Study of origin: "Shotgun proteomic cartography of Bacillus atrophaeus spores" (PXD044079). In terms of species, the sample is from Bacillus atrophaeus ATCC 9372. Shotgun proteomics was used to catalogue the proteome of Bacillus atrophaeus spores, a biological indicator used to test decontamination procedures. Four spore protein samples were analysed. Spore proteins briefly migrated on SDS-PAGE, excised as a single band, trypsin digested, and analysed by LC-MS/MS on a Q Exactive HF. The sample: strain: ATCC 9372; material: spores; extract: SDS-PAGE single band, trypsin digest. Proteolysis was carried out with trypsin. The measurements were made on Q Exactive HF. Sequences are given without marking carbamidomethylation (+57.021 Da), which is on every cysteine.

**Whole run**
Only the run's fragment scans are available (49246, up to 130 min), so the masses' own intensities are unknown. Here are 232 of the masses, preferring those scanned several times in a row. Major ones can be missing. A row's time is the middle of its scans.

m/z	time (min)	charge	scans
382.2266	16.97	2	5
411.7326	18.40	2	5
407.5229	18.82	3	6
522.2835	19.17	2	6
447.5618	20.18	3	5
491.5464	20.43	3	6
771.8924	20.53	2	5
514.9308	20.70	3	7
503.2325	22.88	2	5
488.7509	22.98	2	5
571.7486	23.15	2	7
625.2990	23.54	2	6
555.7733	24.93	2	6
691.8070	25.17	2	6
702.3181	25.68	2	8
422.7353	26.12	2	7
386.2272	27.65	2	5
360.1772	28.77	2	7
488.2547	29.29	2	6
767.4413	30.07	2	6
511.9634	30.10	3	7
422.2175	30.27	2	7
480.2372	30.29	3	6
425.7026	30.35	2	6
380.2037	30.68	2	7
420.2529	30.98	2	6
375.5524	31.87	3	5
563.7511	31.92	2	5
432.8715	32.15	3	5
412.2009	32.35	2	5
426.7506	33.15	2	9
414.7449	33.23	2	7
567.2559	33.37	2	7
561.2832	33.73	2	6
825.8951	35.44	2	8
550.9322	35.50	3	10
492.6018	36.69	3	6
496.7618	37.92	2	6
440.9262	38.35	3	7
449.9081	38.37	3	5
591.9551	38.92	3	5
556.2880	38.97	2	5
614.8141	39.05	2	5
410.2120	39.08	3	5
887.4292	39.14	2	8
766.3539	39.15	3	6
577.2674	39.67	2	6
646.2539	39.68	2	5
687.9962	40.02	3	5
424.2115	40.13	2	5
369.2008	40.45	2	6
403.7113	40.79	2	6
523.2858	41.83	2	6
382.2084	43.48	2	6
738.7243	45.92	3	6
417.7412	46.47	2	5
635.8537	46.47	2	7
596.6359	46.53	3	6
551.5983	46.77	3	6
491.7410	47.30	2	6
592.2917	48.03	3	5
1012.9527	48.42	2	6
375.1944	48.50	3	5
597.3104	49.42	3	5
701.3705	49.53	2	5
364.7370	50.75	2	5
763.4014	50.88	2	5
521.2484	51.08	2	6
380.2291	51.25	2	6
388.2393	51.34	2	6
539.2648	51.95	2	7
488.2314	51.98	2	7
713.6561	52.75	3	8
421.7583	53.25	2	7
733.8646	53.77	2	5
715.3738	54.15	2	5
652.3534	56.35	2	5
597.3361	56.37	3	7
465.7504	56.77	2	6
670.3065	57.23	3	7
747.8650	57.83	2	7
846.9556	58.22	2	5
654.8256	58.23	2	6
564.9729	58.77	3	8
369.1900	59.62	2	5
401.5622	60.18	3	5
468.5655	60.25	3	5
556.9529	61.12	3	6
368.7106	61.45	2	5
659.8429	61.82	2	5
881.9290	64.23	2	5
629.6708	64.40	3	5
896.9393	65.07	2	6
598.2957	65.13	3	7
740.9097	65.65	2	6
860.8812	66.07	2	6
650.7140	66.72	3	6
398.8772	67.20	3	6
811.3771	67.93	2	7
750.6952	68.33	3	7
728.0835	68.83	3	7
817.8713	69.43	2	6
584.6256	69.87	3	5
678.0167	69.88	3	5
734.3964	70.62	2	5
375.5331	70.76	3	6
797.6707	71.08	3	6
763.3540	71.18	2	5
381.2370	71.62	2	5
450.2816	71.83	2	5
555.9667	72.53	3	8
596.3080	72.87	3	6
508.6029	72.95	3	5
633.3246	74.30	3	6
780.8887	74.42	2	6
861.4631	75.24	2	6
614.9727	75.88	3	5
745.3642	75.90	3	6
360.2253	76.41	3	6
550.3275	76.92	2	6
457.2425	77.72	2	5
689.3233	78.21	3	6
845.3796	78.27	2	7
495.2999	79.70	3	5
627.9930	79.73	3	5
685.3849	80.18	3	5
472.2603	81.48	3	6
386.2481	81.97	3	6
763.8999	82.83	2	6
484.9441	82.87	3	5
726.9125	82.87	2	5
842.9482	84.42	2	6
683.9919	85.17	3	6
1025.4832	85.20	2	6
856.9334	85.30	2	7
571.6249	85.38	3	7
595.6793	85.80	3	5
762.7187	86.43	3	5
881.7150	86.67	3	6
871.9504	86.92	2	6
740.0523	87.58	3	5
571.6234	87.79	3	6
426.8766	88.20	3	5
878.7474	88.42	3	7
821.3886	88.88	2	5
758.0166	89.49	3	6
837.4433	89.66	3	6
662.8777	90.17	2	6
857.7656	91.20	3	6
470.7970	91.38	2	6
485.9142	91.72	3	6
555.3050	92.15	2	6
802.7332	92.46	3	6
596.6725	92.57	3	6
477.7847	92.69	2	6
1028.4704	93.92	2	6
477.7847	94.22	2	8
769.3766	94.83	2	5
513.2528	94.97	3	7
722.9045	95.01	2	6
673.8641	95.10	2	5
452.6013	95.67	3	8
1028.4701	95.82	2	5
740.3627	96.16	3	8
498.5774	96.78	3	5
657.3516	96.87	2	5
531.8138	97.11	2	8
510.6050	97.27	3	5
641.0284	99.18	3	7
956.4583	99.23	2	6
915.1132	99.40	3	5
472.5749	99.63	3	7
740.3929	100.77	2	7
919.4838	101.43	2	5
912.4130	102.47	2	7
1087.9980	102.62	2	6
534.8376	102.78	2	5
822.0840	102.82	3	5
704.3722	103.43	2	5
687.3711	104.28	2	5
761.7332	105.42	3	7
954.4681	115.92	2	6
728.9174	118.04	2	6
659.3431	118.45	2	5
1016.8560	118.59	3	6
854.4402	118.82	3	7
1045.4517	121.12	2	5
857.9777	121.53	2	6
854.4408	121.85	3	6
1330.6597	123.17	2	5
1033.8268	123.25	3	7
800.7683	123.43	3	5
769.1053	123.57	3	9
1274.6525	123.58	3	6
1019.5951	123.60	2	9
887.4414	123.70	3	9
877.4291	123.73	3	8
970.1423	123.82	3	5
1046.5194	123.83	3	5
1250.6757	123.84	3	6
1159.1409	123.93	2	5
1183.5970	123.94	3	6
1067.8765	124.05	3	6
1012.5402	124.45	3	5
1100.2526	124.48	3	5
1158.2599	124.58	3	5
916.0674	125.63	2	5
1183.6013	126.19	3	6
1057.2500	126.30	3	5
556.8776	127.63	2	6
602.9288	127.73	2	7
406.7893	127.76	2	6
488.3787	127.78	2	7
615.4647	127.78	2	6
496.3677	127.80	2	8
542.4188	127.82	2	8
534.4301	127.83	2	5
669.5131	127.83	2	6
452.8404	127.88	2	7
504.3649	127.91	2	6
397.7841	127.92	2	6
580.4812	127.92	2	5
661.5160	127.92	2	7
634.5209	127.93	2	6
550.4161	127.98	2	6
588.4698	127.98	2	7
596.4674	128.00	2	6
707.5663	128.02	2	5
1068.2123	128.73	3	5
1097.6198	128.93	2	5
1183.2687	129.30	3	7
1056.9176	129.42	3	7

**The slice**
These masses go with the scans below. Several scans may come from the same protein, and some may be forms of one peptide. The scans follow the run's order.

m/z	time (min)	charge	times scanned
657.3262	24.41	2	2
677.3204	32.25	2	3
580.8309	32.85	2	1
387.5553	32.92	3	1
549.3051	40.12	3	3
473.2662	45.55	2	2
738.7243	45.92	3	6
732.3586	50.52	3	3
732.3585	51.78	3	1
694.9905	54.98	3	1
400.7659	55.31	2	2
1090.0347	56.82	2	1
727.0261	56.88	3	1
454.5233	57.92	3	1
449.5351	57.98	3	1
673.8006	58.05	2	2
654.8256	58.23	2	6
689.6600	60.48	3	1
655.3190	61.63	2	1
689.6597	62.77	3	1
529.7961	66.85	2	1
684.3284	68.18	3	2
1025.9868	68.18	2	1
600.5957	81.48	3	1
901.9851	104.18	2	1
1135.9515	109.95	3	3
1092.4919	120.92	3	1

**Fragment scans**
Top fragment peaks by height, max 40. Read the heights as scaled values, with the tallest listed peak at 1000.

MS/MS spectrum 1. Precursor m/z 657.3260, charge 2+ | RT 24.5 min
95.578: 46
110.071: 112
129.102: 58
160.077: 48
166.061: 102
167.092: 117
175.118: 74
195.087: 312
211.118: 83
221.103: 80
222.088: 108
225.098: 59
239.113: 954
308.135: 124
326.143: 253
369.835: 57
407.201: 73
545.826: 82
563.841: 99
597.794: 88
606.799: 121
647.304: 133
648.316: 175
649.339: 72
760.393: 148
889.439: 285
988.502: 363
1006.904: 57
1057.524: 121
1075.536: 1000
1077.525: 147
ID: THSVELNEQTR
Confidence: 99%
From: Glucosamine-6-phosphate deaminase (nagB, A0ABM5M1L5)
Assignments: 175.12 y_1 | 647.30 y_5 | 760.39 y_6 | 889.44 y_7 | 988.50 y_8 | 1075.54 y_9 | 606.80 y_10++ | 239.11 b_2 | 326.14 b_3 | 1057.52 y_9-H2O | 597.79 y_10-H2O++ | 221.10 b_2-H2O | 308.14 b_3-H2O | 407.20 b_4-H2O | 211.12 a_2 | 648.32 precursor-H2O++ | 225.10 int. HS | 110.07 immonium H

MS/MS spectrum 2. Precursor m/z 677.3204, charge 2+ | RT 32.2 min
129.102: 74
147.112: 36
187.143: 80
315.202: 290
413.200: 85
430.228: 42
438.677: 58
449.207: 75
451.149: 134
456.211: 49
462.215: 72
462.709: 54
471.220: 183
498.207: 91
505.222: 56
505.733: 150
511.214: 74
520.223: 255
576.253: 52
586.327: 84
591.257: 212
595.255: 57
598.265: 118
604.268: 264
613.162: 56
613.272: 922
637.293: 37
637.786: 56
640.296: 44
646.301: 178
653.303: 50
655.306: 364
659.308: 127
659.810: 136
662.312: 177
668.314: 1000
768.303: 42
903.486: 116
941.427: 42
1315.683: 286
ID: no peptide assigned

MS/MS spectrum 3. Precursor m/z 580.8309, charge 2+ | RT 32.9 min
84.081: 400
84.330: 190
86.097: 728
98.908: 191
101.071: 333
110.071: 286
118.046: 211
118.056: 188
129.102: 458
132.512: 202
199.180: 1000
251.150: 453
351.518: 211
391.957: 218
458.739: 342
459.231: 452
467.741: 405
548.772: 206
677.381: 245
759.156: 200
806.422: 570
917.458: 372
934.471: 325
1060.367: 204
ID: LLQESIDKSK
Confidence: 90%
From: DUF3231 family protein (BATR1942_00400, A0ABN3Z5Q1)
Assignments: 677.38 y_6 | 806.42 y_7 | 934.47 y_8 | 467.74 y_8++ | 129.10 y_1-H2O | 917.46 y_8-NH3 | 458.74 y_8-H2O++ | 459.23 y_8-NH3++ | 199.18 a_2 | 84.08 immonium K-NH3 | 86.10 immonium L/I | 101.07 immonium Q

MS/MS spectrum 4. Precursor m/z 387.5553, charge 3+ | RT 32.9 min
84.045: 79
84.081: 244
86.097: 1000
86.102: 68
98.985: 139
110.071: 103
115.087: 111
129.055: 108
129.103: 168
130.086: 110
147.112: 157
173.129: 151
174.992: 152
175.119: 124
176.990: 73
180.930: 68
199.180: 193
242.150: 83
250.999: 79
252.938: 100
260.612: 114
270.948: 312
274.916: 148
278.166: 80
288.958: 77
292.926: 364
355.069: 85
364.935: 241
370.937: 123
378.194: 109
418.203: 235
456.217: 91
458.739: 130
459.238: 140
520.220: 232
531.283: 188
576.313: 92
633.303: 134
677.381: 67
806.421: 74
ID: LLQESIDKSK
Confidence: 90%
From: DUF3231 family protein (BATR1942_00400, A0ABN3Z5Q1)
Assignments: 147.11 y_1 | 677.38 y_6 | 806.42 y_7 | 129.10 y_1-H2O | 130.09 y_1-NH3 | 458.74 y_8-H2O++ | 459.24 y_8-NH3++ | 199.18 a_2 | 84.05 immonium E-H2O | 84.08 immonium K-NH3 | 86.10 immonium L/I

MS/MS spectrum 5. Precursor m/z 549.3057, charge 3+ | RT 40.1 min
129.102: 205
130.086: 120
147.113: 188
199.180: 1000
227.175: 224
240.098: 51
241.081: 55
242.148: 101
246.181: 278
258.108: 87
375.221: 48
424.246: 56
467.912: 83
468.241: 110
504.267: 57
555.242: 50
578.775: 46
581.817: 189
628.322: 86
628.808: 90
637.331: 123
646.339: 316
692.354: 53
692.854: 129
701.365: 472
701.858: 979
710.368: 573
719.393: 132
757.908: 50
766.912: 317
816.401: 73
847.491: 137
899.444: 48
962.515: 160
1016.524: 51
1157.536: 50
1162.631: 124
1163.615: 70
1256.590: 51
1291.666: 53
Relative to scan 3, the neutral mass is about 485.25 Da heavier. Moved by the same mass, divided by the ion's charge: scan 3's y_6 to 1162.63 (y_10 here), y_7 to 1291.67 (y_11 here), y_8++ to 710.37 (y_12++ here).
ID: LLQESIDKSKEEVK
Confidence: 99%
From: DUF3231 family protein (BATR1942_00400, A0ABN3Z5Q1)
Assignments: 147.11 y_1 | 246.18 y_2 | 375.22 y_3 | 504.27 y_4 | 719.39 y_6 | 847.49 y_7 | 424.25 y_7++ | 962.52 y_8 | 1162.63 y_10 | 581.82 y_10++ | 1291.67 y_11 | 646.34 y_11++ | 710.37 y_12++ | 766.91 y_13++ | 227.18 b_2 | 129.10 y_1-H2O | 130.09 y_1-NH3 | 637.33 y_11-H2O++ | 701.37 y_12-H2O++ | 701.86 y_12-NH3++ | 757.91 y_13-H2O++ | 692.35 b_12-NH3++ | 199.18 a_2 | 240.10 int. QE-H2O | 242.15 int. LQ | 258.11 int. QE

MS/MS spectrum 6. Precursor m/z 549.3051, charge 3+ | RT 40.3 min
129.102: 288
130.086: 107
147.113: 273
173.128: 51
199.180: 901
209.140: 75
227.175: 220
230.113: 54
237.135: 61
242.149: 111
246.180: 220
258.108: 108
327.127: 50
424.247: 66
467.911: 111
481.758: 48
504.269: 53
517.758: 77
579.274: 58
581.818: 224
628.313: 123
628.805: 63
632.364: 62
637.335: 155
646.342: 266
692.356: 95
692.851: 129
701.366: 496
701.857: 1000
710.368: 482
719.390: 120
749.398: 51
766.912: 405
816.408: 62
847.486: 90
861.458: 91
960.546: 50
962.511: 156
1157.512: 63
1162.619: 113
Same precursor as scan 5 and at about the same time. The peaks in common include scan 5's y_7, y_7++, y_8, y_10, y_10++, y_11++, y_12++ and y_13++.
ID: LLQESIDKSKEEVK
Confidence: 99%
From: DUF3231 family protein (BATR1942_00400, A0ABN3Z5Q1)
Assignments: 147.11 y_1 | 246.18 y_2 | 504.27 y_4 | 632.36 y_5 | 719.39 y_6 | 847.49 y_7 | 424.25 y_7++ | 962.51 y_8 | 481.76 y_8++ | 1162.62 y_10 | 581.82 y_10++ | 646.34 y_11++ | 710.37 y_12++ | 766.91 y_13++ | 227.18 b_2 | 129.10 y_1-H2O | 130.09 y_1-NH3 | 637.34 y_11-H2O++ | 701.37 y_12-H2O++ | 701.86 y_12-NH3++ | 692.36 b_12-NH3++ | 199.18 a_2 | 230.11 int. QE-CO | 242.15 int. LQ | 258.11 int. QE

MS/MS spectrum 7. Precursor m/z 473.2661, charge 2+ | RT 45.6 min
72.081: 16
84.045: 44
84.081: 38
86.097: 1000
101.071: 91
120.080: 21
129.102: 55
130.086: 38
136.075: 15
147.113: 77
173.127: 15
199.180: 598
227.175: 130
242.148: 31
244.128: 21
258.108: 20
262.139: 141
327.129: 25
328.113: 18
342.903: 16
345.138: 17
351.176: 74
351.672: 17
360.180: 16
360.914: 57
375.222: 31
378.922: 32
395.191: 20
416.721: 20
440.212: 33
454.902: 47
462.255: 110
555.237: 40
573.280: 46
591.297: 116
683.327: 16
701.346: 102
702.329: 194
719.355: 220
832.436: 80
Against scan 4, the neutral mass is about 215.13 Da lighter. Recurring here: scan 4's y_1. Shifted by that mass: scan 4's y_6 to 462.26 (y_4 here), y_7 to 591.30 (y_5 here).
ID: LLQESIDK
Confidence: 99%
From: DUF3231 family protein (BATR1942_00400, A0ABN3Z5Q1)
Assignments: 147.11 y_1 | 262.14 y_2 | 375.22 y_3 | 462.26 y_4 | 591.30 y_5 | 719.36 y_6 | 360.18 y_6++ | 832.44 y_7 | 416.72 y_7++ | 227.18 b_2 | 129.10 y_1-H2O | 130.09 y_1-NH3 | 244.13 y_2-H2O | 573.28 y_5-H2O | 701.35 y_6-H2O | 702.33 y_6-NH3 | 351.18 y_6-H2O++ | 351.67 y_6-NH3++ | 199.18 a_2 | 242.15 int. LQ | 258.11 int. QE | 327.13 int. QES-H2O | 345.14 int. QES | 84.05 immonium E-H2O | 84.08 immonium K-NH3 | 86.10 immonium L/I | 101.07 immonium Q

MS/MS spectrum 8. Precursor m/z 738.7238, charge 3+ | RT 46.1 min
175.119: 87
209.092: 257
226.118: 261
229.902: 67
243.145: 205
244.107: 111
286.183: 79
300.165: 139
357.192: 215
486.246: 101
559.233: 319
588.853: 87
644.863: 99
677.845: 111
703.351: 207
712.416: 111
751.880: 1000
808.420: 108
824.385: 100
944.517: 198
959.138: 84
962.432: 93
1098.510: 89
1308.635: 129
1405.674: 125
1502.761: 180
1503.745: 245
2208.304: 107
ID: NKGWLIPPPLHHHKPQEGE
Confidence: 99%
From: DUF3231 family protein (BATR1942_00400, A0ABN3Z5Q1)
Assignments: 559.23 y_5 | 824.39 y_7 | 1098.51 y_9 | 1308.64 y_11 | 1405.67 y_12 | 703.35 y_12++ | 1502.76 y_13 | 751.88 y_13++ | 808.42 y_14++ | 243.15 b_2 | 300.17 b_3 | 486.25 b_4 | 712.42 b_6 | 226.12 b_2-NH3 | 244.11 int. GW | 357.19 int. GWL

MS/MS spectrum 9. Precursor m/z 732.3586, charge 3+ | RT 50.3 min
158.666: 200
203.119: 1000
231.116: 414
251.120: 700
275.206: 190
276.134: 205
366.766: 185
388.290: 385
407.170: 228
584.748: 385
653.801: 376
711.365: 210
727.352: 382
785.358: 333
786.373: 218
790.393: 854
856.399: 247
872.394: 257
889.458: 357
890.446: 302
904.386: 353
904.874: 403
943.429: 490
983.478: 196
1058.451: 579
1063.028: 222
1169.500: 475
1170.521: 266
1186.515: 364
ID: MVADHQM[+15.9949]LLNHVGDDDLKK
Confidence: 90%
From: DUF3231 family protein (BATR1942_00400, A0ABN3Z5Q1)
Assignments: 275.21 y_2 | 388.29 y_3 | 790.39 y_7 | 889.46 y_8 | 231.12 b_2 | 653.80 b_11++ | 904.39 b_16++ | 203.12 a_2
Looks chimeric with: MFQDSASSETYAK/2 at m/z 732.82, with 407.17 b_3 | 856.40 y_8 | 943.43 y_9 | 1186.52 y_11

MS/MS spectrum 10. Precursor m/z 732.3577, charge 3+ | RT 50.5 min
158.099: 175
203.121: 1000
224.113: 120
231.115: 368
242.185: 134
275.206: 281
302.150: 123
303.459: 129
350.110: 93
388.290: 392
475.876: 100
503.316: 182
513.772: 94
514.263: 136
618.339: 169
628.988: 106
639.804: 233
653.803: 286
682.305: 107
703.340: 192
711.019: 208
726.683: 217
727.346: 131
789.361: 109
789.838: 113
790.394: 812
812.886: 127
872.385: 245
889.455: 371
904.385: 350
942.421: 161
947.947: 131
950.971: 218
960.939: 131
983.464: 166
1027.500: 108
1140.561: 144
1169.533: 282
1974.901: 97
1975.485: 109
Same precursor as scan 9 and at about the same time. Recurring here: scan 9's b_2, b_11++, b_16++, y_2, y_3, y_7 and y_8.
ID: MVADHQM[+15.9949]LLNHVGDDDLKK
Confidence: 99%
From: DUF3231 family protein (BATR1942_00400, A0ABN3Z5Q1)
Assignments: 275.21 y_2 | 388.29 y_3 | 503.32 y_4 | 618.34 y_5 | 790.39 y_7 | 889.46 y_8 | 513.77 y_9++ | 1140.56 y_10 | 231.12 b_2 | 302.15 b_3 | 682.31 b_6 | 942.42 b_8 | 1169.53 b_10 | 653.80 b_11++ | 703.34 b_12++ | 789.36 b_14++ | 904.39 b_16++ | 960.94 b_17++ | 203.12 a_2 | 711.02 precursor-CH4SO+++ | 726.68 precursor-NH3+++ | 242.19 int. LK

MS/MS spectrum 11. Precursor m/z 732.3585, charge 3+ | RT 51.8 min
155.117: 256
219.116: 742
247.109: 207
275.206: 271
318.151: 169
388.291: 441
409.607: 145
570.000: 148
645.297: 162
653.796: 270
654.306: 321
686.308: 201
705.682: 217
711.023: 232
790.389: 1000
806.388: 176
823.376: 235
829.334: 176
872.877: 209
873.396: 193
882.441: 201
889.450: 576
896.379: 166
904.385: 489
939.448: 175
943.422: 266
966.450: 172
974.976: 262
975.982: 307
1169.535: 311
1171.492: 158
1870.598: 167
Same precursor as scan 9. A modification may sit on another residue here, which would move the fragments between the two sites. Shared peaks include that scan's b_11++, b_16++, y_2, y_3, y_7 and y_8.
ID: M[+15.9949]VADHQMLLNHVGDDDLKK
Confidence: 90%
From: DUF3231 family protein (BATR1942_00400, A0ABN3Z5Q1)
Assignments: 275.21 y_2 | 388.29 y_3 | 790.39 y_7 | 889.45 y_8 | 939.45 y_16++ | 974.98 y_17++ | 247.11 b_2 | 318.15 b_3 | 829.33 b_7 | 1169.54 b_10 | 653.80 b_11++ | 904.39 b_16++ | 966.45 y_17-NH3++ | 645.30 b_11-NH3++ | 219.12 a_2 | 711.02 precursor-CH4SO+++

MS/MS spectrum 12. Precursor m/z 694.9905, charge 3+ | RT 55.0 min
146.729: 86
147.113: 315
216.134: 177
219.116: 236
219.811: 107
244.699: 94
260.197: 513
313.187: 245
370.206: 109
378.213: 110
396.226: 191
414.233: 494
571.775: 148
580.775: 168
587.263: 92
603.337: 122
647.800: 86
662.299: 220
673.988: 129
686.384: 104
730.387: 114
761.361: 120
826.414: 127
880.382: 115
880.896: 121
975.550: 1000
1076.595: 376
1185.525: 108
ID: M[+15.9949]VADHQM[+15.9949]LLNHVGDDDLK
Confidence: 90%
From: DUF3231 family protein (BATR1942_00400, A0ABN3Z5Q1)
Assignments: 147.11 y_1 | 260.20 y_2 | 662.30 y_6 | 761.36 y_7 | 587.26 y_5-H2O | 219.12 a_2

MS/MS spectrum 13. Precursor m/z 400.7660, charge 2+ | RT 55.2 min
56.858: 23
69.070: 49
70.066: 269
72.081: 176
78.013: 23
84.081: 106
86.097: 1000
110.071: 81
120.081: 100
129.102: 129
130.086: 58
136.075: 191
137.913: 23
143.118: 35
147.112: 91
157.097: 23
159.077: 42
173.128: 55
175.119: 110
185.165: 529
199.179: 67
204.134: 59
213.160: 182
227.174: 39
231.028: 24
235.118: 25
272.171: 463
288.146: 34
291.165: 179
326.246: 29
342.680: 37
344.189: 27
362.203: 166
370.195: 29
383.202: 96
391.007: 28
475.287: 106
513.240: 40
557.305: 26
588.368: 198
ID: IVLIASGK
Confidence: 99%
From: Glucosamine-6-phosphate deaminase (nagB, A0ABM5M1L5)
Assignments: 147.11 y_1 | 204.13 y_2 | 291.17 y_3 | 362.20 y_4 | 475.29 y_5 | 588.37 y_6 | 213.16 b_2 | 326.25 b_3 | 129.10 y_1-H2O | 130.09 y_1-NH3 | 344.19 y_4-H2O | 185.17 a_2 | 159.08 int. AS | 199.18 int. LI-CO | 227.17 int. LI | 72.08 immonium V | 84.08 immonium K-NH3 | 86.10 immonium L/I

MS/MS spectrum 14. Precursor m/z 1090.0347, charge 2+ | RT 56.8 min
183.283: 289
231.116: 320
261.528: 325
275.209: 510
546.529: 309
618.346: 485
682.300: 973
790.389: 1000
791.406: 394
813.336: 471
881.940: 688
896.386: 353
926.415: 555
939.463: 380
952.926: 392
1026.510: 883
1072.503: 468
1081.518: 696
Against scan 10, the neutral mass is about 16.00 Da lighter. The peaks in common include that scan's b_2, b_6, y_2, y_5 and y_7. Moved by the same mass, divided by the ion's charge: scan 10's b_8 to 926.42, b_16++ to 896.39, b_17++ to 952.93.
ID: MVADHQMLLNHVGDDDLKK
Confidence: 99%
From: DUF3231 family protein (BATR1942_00400, A0ABN3Z5Q1)
Assignments: 275.21 y_2 | 618.35 y_5 | 790.39 y_7 | 1026.51 y_9 | 881.94 y_15++ | 939.46 y_16++ | 231.12 b_2 | 682.30 b_6 | 813.34 b_7 | 926.42 b_8 | 896.39 b_16++ | 952.93 b_17++ | 1081.52 precursor-NH3++

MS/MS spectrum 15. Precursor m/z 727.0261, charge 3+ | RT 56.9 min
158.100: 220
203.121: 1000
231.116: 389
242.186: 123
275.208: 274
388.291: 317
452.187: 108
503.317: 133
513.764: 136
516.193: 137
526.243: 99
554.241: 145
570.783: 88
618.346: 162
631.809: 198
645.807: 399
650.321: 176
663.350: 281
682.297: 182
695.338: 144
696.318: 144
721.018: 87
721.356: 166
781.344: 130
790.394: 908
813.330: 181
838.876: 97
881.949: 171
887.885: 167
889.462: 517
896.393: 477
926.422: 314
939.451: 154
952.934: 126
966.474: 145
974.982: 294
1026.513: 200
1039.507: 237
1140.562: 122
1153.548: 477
Same neutral mass as scan 14, at another charge and at about the same time. Recurring here: scan 14's b_8, b_16++, b_17++, y_2, y_5, y_7, y_9 and y_15++.
ID: MVADHQMLLNHVGDDDLKK
Confidence: 99%
From: DUF3231 family protein (BATR1942_00400, A0ABN3Z5Q1)
Assignments: 275.21 y_2 | 388.29 y_3 | 503.32 y_4 | 618.35 y_5 | 790.39 y_7 | 889.46 y_8 | 1026.51 y_9 | 513.76 y_9++ | 1140.56 y_10 | 570.78 y_10++ | 881.95 y_15++ | 974.98 y_17++ | 650.32 y_17+++ | 231.12 b_2 | 554.24 b_5 | 682.30 b_6 | 813.33 b_7 | 926.42 b_8 | 1039.51 b_9 | 1153.55 b_10 | 645.81 b_11++ | 695.34 b_12++ | 838.88 b_15++ | 896.39 b_16++ | 952.93 b_17++ | 966.47 y_17-NH3++ | 887.89 b_16-NH3++ | 203.12 a_2 | 526.24 a_5 | 721.02 precursor-H2O+++ | 721.36 precursor-NH3+++ | 242.19 int. LK | 452.19 int. ADHQ

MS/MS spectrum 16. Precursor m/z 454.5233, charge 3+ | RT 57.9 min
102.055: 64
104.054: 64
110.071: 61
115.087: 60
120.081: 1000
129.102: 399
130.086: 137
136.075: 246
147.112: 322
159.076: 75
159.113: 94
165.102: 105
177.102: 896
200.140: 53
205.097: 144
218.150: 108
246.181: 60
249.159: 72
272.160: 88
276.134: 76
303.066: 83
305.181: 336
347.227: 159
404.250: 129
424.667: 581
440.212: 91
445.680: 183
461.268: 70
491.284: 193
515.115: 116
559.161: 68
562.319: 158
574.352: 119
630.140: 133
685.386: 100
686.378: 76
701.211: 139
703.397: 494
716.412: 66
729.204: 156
ID: FQDADVAASVSAK with an iron(III) ion in place of three protons (+52.911 Da); the site is not settled
Confidence: 90%
From: DUF3231 family protein (BATR1942_00400, A0ABN3Z5Q1)
Assignments: 147.11 y_1 | 218.15 y_2 | 305.18 y_3 | 404.25 y_4 | 491.28 y_5 | 562.32 y_6 | 276.13 b_2 | 515.12 b_4 | 630.14 b_5 | 729.20 b_6 | 129.10 y_1-H2O | 130.09 y_1-NH3 | 200.14 y_2-H2O | 701.21 a_6 | 120.08 immonium F

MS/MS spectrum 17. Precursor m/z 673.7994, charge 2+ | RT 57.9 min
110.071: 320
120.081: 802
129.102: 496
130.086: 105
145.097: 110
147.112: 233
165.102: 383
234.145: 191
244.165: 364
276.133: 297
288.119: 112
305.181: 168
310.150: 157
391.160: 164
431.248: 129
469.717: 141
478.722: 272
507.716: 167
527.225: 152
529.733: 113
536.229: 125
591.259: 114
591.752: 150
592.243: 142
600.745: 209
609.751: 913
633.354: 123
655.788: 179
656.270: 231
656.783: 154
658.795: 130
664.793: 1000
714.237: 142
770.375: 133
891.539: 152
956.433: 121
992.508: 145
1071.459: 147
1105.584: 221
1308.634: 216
ID: FQDADVAASVSAK, carrying a calcium ion in place of two protons (+37.947 Da) at an undetermined site
Confidence: 40%
Runners-up: anything else [60%]
From: DUF3231 family protein (BATR1942_00400, A0ABN3Z5Q1), if the peptide is right
Assignments: 147.11 y_1 | 305.18 y_3 | 633.35 y_7 | 956.43 y_10 | 478.72 y_10++ | 1071.46 y_11 | 536.23 y_11++ | 276.13 b_2 | 391.16 b_3 | 714.24 b_6 | 129.10 y_1-H2O | 130.09 y_1-NH3 | 469.72 y_10-H2O++ | 527.23 y_11-H2O++ | 591.26 y_12-H2O++ | 591.75 y_12-NH3++ | 664.79 precursor-H2O++ | 120.08 immonium F

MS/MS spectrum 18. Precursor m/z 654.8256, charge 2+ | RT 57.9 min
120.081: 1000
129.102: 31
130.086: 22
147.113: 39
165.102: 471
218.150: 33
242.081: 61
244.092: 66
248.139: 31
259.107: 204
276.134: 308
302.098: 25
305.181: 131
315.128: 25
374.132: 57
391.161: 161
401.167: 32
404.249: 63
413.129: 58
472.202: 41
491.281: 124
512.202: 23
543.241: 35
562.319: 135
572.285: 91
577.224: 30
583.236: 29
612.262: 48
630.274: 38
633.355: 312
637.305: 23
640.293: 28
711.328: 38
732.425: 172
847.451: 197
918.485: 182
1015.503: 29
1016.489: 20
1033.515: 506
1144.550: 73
Relative to scan 16, this peptide measures about 52.91 Da lighter. Recurring here: scan 16's b_2, y_1, y_2, y_3, y_4, y_5 and y_6. Shifted by that mass: that scan's b_5 to 577.22.
ID: FQDADVAASVSAK
Confidence: 99%
From: DUF3231 family protein (BATR1942_00400, A0ABN3Z5Q1)
Assignments: 147.11 y_1 | 218.15 y_2 | 305.18 y_3 | 404.25 y_4 | 491.28 y_5 | 562.32 y_6 | 633.36 y_7 | 732.43 y_8 | 847.45 y_9 | 918.49 y_10 | 1033.52 y_11 | 276.13 b_2 | 391.16 b_3 | 577.22 b_5 | 129.10 y_1-H2O | 130.09 y_1-NH3 | 1015.50 y_11-H2O | 1016.49 y_11-NH3 | 1144.55 y_12-NH3 | 572.29 y_12-H2O++ | 259.11 b_2-NH3 | 374.13 b_3-NH3 | 248.14 a_2 | 244.09 int. QD | 302.10 int. DAD | 315.13 int. QDA | 401.17 int. DADV | 120.08 immonium F

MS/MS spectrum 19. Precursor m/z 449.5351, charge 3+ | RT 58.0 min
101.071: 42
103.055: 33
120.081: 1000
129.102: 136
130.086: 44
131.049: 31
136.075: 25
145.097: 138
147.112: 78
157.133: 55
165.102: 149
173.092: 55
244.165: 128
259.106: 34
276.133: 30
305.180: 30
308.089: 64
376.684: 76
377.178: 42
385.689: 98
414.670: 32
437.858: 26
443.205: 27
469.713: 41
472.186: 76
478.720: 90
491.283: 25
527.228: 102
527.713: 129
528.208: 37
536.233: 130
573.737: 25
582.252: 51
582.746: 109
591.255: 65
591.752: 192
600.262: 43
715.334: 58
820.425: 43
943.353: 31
Compared with scan 18, this peptide measures about 37.95 Da heavier. The peaks in common include scan 18's b_2, y_1, y_3 and y_5.
ID: FQDADVAASVSAK with a calcium ion in place of two protons (+37.947 Da) (unlocalised)
Confidence: 90%
From: DUF3231 family protein (BATR1942_00400, A0ABN3Z5Q1)
Assignments: 147.11 y_1 | 305.18 y_3 | 491.28 y_5 | 443.21 y_9++ | 478.72 y_10++ | 536.23 y_11++ | 600.26 y_12++ | 276.13 b_2 | 129.10 y_1-H2O | 130.09 y_1-NH3 | 469.71 y_10-H2O++ | 527.23 y_11-H2O++ | 591.26 y_12-H2O++ | 591.75 y_12-NH3++ | 259.11 b_2-NH3 | 101.07 immonium Q | 120.08 immonium F

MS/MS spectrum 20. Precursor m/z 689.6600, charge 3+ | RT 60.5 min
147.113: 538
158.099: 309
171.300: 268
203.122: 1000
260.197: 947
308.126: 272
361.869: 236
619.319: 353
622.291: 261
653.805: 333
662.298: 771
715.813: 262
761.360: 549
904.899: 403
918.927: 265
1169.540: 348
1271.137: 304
Relative to scan 12, the neutral mass is about 15.99 Da lighter. Shared peaks include scan 12's y_1, y_2, y_6 and y_7.
ID: MVADHQM[+15.9949]LLNHVGDDDLK
Confidence: 85%
Runners-up: anything else [15%]
From: DUF3231 family protein (BATR1942_00400, A0ABN3Z5Q1)
Assignments: 147.11 y_1 | 260.20 y_2 | 662.30 y_6 | 761.36 y_7 | 918.93 y_16++ | 1169.54 b_10 | 653.81 b_11++ | 203.12 a_2

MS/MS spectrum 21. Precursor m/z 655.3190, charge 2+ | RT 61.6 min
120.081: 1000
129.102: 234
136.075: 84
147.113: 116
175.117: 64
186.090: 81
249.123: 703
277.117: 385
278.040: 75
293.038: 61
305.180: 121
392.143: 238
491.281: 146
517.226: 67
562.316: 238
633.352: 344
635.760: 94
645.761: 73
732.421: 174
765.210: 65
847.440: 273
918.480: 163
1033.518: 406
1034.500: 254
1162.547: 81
Compared with scan 18, this peptide measures about 0.99 Da heavier. Recurring here: that scan's y_3, y_5, y_6, y_7, y_8, y_9, y_10 and y_11. Shifted by that mass: that scan's b_2 to 277.12, b_3 to 392.14.
ID: FQ[+0.9840]DADVAASVSAK
Confidence: 98%
From: DUF3231 family protein (BATR1942_00400, A0ABN3Z5Q1)
Assignments: 147.11 y_1 | 305.18 y_3 | 491.28 y_5 | 562.32 y_6 | 633.35 y_7 | 732.42 y_8 | 847.44 y_9 | 918.48 y_10 | 1033.52 y_11 | 1162.55 y_12 | 277.12 b_2 | 392.14 b_3 | 129.10 y_1-H2O | 249.12 a_2 | 120.08 immonium F

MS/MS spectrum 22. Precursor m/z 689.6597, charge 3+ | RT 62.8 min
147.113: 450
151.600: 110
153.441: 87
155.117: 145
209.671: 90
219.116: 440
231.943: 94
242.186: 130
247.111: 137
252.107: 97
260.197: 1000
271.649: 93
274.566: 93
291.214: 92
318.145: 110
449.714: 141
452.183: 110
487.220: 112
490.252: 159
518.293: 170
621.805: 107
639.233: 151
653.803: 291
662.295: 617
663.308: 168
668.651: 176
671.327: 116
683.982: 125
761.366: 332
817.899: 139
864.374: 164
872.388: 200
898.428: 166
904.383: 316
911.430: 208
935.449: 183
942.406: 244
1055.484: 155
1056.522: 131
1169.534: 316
The same precursor as scan 20, but 2 min later. A modification may sit on another residue here, which would move the fragments between the two sites. Shared peaks include that scan's b_10, b_11++, y_1, y_2, y_6 and y_7.
ID: M[+15.9949]VADHQMLLNHVGDDDLK
Confidence: 99%
From: DUF3231 family protein (BATR1942_00400, A0ABN3Z5Q1)
Assignments: 147.11 y_1 | 260.20 y_2 | 490.25 y_4 | 662.30 y_6 | 761.37 y_7 | 898.43 y_8 | 449.71 y_8++ | 817.90 y_14++ | 247.11 b_2 | 318.15 b_3 | 942.41 b_8 | 1055.48 b_9 | 1169.53 b_10 | 653.80 b_11++ | 904.38 b_16++ | 242.19 y_2-H2O | 219.12 a_2 | 683.98 precursor-NH3+++ | 252.11 int. NH

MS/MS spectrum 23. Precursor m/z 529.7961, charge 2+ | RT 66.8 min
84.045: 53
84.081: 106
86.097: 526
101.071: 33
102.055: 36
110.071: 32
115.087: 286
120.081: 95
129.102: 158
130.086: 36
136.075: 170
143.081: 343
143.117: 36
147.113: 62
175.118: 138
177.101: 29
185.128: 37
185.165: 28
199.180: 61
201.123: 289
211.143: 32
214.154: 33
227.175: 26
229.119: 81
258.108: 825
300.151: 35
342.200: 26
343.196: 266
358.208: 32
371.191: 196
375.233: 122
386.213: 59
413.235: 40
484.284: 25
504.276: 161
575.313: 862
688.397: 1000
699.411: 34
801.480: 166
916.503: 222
ID: AADIIAETVR
Confidence: 99%
From: Glucosamine-6-phosphate deaminase (nagB, A0ABM5M1L5)
Assignments: 175.12 y_1 | 375.23 y_3 | 504.28 y_4 | 575.31 y_5 | 688.40 y_6 | 801.48 y_7 | 916.50 y_8 | 143.08 b_2 | 258.11 b_3 | 371.19 b_4 | 358.21 y_3-NH3 | 115.09 a_2 | 343.20 a_4 | 185.13 int. IA | 199.18 int. II-CO | 201.12 int. TV | 227.18 int. II | 229.12 int. DI | 342.20 int. DII | 413.24 int. ADII | 84.05 immonium E-H2O | 86.10 immonium L/I | 102.06 immonium E

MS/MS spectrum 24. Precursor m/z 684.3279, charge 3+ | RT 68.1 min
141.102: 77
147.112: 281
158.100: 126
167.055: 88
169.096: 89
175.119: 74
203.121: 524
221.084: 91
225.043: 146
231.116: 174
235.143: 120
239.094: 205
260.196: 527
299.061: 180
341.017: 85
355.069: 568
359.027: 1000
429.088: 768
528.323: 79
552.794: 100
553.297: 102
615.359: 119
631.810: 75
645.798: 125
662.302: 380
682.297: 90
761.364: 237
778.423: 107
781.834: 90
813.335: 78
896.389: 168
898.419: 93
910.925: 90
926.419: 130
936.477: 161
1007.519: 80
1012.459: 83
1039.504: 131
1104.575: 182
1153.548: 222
Relative to scan 22, the neutral mass is about 16.00 Da lighter. Recurring here: that scan's y_1, y_2, y_6, y_7 and y_8. Moved by the same mass, divided by the ion's charge: scan 22's b_2 to 231.12, b_8 to 926.42, b_9 to 1039.50, b_10 to 1153.55, b_11++ to 645.80.
ID: MVADHQMLLNHVGDDDLK
Confidence: 99%
From: DUF3231 family protein (BATR1942_00400, A0ABN3Z5Q1)
Assignments: 147.11 y_1 | 260.20 y_2 | 662.30 y_6 | 761.36 y_7 | 898.42 y_8 | 1012.46 y_9 | 910.93 y_16++ | 231.12 b_2 | 682.30 b_6 | 813.34 b_7 | 926.42 b_8 | 1039.50 b_9 | 1153.55 b_10 | 645.80 b_11++ | 896.39 b_16++ | 203.12 a_2

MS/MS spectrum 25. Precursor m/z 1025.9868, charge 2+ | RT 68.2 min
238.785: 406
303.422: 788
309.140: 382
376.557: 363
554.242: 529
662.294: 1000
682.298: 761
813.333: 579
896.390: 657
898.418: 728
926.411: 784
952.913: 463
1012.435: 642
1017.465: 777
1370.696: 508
Same neutral mass as scan 24, in a different charge state and at about the same time. Shared peaks include that scan's b_6, b_7, b_8, b_16++, y_6 and y_8.
ID: MVADHQMLLNHVGDDDLK
Confidence: 90%
From: DUF3231 family protein (BATR1942_00400, A0ABN3Z5Q1)
Assignments: 662.29 y_6 | 898.42 y_8 | 554.24 b_5 | 682.30 b_6 | 813.33 b_7 | 926.41 b_8 | 896.39 b_16++ | 952.91 b_17++ | 1017.47 precursor-NH3++

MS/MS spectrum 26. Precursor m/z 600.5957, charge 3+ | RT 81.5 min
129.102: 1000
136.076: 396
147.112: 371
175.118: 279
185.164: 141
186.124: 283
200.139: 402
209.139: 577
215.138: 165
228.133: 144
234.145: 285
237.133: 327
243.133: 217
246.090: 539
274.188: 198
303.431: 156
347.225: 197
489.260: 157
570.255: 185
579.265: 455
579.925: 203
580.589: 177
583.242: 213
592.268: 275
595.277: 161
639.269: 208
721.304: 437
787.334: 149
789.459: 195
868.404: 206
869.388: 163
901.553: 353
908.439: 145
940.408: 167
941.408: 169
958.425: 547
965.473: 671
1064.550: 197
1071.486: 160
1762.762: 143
ID: MNIFECHNYEDLSK
Confidence: 99%
From: Glucosamine-6-phosphate deaminase (nagB, A0ABM5M1L5)
Assignments: 147.11 y_1 | 234.15 y_2 | 347.23 y_3 | 868.40 y_7 | 721.30 y_11++ | 246.09 b_2 | 129.10 y_1-H2O | 136.08 immonium Y

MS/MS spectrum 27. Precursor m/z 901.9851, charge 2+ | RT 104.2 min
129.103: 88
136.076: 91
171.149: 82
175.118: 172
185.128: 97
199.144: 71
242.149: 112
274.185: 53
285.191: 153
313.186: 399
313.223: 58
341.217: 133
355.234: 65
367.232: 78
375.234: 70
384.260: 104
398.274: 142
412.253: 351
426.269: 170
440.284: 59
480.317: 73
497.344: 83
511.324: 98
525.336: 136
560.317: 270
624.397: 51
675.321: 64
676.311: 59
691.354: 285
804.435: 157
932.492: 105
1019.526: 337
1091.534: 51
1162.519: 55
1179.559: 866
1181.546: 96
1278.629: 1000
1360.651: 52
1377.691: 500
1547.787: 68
ID: IAAGLVVCSQIMGQSIR
Confidence: 99%
From: DUF3231 family protein (BATR1942_00400, A0ABN3Z5Q1)
Assignments: 175.12 y_1 | 375.23 y_3 | 560.32 y_5 | 691.35 y_6 | 804.44 y_7 | 932.49 y_8 | 1019.53 y_9 | 1179.56 y_10 | 1278.63 y_11 | 1377.69 y_12 | 1547.79 y_14 | 185.13 b_2 | 313.19 b_4 | 426.27 b_5 | 525.34 b_6 | 624.40 b_7 | 1162.52 y_10-NH3 | 1360.65 y_12-NH3 | 285.19 a_4 | 398.27 a_5 | 497.34 a_6 | 171.15 int. VV-CO | 199.14 int. VV | 242.15 int. QI | 341.22 int. AGLV

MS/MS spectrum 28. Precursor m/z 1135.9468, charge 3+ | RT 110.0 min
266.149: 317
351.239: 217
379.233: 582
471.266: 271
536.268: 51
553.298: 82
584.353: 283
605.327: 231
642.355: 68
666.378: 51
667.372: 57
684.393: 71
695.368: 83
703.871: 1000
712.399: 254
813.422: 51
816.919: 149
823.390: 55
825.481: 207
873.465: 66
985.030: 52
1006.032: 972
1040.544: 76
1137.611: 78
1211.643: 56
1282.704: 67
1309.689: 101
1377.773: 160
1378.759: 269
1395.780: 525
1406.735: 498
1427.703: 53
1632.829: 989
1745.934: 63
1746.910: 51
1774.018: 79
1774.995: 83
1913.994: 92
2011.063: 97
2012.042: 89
ID: QVETILKENGVALPPALPEPPTANLNDIPAGAR
Confidence: 90%
From: DUF3231 family protein (BATR1942_00400, A0ABN3Z5Q1)
Assignments: 471.27 y_5 | 584.35 y_6 | 813.42 y_8 | 1040.54 y_10 | 1309.69 y_13 | 1406.74 y_14 | 703.87 y_14++ | 1632.83 y_16 | 816.92 y_16++ | 1745.93 y_17 | 873.47 y_17++ | 1913.99 y_19 | 2011.06 y_20 | 1006.03 y_20++ | 684.39 b_6 | 1211.64 b_11 | 1282.70 b_12 | 1395.78 b_13 | 1774.02 b_17 | 695.37 y_14-NH3++ | 553.30 b_5-H2O | 666.38 b_6-H2O | 667.37 b_6-NH3 | 1377.77 b_13-H2O | 1378.76 b_13-NH3 | 266.15 int. PPA | 379.23 int. ALPP | 605.33 int. PPALPE

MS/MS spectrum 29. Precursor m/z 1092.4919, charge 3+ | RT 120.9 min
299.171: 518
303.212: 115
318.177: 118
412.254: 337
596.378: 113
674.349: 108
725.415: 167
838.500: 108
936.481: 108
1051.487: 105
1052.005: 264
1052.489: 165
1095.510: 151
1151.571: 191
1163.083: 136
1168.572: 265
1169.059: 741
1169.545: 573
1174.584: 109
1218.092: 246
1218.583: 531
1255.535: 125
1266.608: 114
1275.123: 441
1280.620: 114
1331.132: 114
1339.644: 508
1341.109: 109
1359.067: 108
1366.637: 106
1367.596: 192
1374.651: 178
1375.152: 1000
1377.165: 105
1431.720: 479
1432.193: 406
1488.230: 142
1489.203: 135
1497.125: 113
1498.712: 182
ID: no reliable match

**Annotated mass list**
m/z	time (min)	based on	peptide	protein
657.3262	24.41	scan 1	THSVELNEQTR	nagB
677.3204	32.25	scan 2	not assigned	-
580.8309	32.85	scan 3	LLQESIDKSK	DUF3231 family protein (A0ABN3Z5Q1)
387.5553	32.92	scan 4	LLQESIDKSK	DUF3231 family protein (A0ABN3Z5Q1)
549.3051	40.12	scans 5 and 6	LLQESIDKSKEEVK	DUF3231 family protein (A0ABN3Z5Q1)
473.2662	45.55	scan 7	LLQESIDK	DUF3231 family protein (A0ABN3Z5Q1)
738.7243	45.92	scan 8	NKGWLIPPPLHHHKPQEGE	DUF3231 family protein (A0ABN3Z5Q1)
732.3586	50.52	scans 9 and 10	MVADHQM[+15.9949]LLNHVGDDDLKK	DUF3231 family protein (A0ABN3Z5Q1)
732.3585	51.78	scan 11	M[+15.9949]VADHQMLLNHVGDDDLKK	DUF3231 family protein (A0ABN3Z5Q1)
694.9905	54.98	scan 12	M[+15.9949]VADHQM[+15.9949]LLNHVGDDDLK	DUF3231 family protein (A0ABN3Z5Q1)
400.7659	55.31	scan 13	IVLIASGK	nagB
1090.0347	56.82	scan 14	MVADHQMLLNHVGDDDLKK	DUF3231 family protein (A0ABN3Z5Q1)
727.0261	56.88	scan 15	MVADHQMLLNHVGDDDLKK	DUF3231 family protein (A0ABN3Z5Q1)
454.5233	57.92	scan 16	FQDADVAASVSAK + an iron(III) ion in place of three protons (+52.911 Da) (site open)	DUF3231 family protein (A0ABN3Z5Q1)
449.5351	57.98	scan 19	FQDADVAASVSAK with a calcium ion in place of two protons (+37.947 Da); the site is not settled	DUF3231 family protein (A0ABN3Z5Q1)
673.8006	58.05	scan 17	FQDADVAASVSAK plus a calcium ion in place of two protons (+37.947 Da), site not determined (only a guess)	DUF3231 family protein (A0ABN3Z5Q1), if the peptide is right
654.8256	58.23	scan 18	FQDADVAASVSAK	DUF3231 family protein (A0ABN3Z5Q1)
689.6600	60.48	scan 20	MVADHQM[+15.9949]LLNHVGDDDLK	DUF3231 family protein (A0ABN3Z5Q1)
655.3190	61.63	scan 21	FQ[+0.9840]DADVAASVSAK	DUF3231 family protein (A0ABN3Z5Q1)
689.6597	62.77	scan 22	M[+15.9949]VADHQMLLNHVGDDDLK	DUF3231 family protein (A0ABN3Z5Q1)
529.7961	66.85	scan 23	AADIIAETVR	nagB
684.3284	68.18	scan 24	MVADHQMLLNHVGDDDLK	DUF3231 family protein (A0ABN3Z5Q1)
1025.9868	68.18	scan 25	MVADHQMLLNHVGDDDLK	DUF3231 family protein (A0ABN3Z5Q1)
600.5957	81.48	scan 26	MNIFECHNYEDLSK	nagB
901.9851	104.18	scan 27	IAAGLVVCSQIMGQSIR	DUF3231 family protein (A0ABN3Z5Q1)
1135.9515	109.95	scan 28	QVETILKENGVALPPALPEPPTANLNDIPAGAR	DUF3231 family protein (A0ABN3Z5Q1)
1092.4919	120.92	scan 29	not assigned	-

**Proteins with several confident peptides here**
- Scans 1, 13, 23 and 26: 4 peptides of Glucosamine-6-phosphate deaminase (nagB, A0ABM5M1L5). These scans cover residues 1-14, 16-25, 152-162 and 193-200 of its 242 residues.
- Scans 3, 4, 5, 6, 7, 8, 9, 10, 11, 12, 14, 15, 16, 18, 19, 20, 21, 22, 24, 25, 27 and 28: 9 peptides of DUF3231 family protein (BATR1942_00400, A0ABN3Z5Q1). These scans cover residues 31-126 and 153-171 of its 171 residues. Scan 17 may belong here too.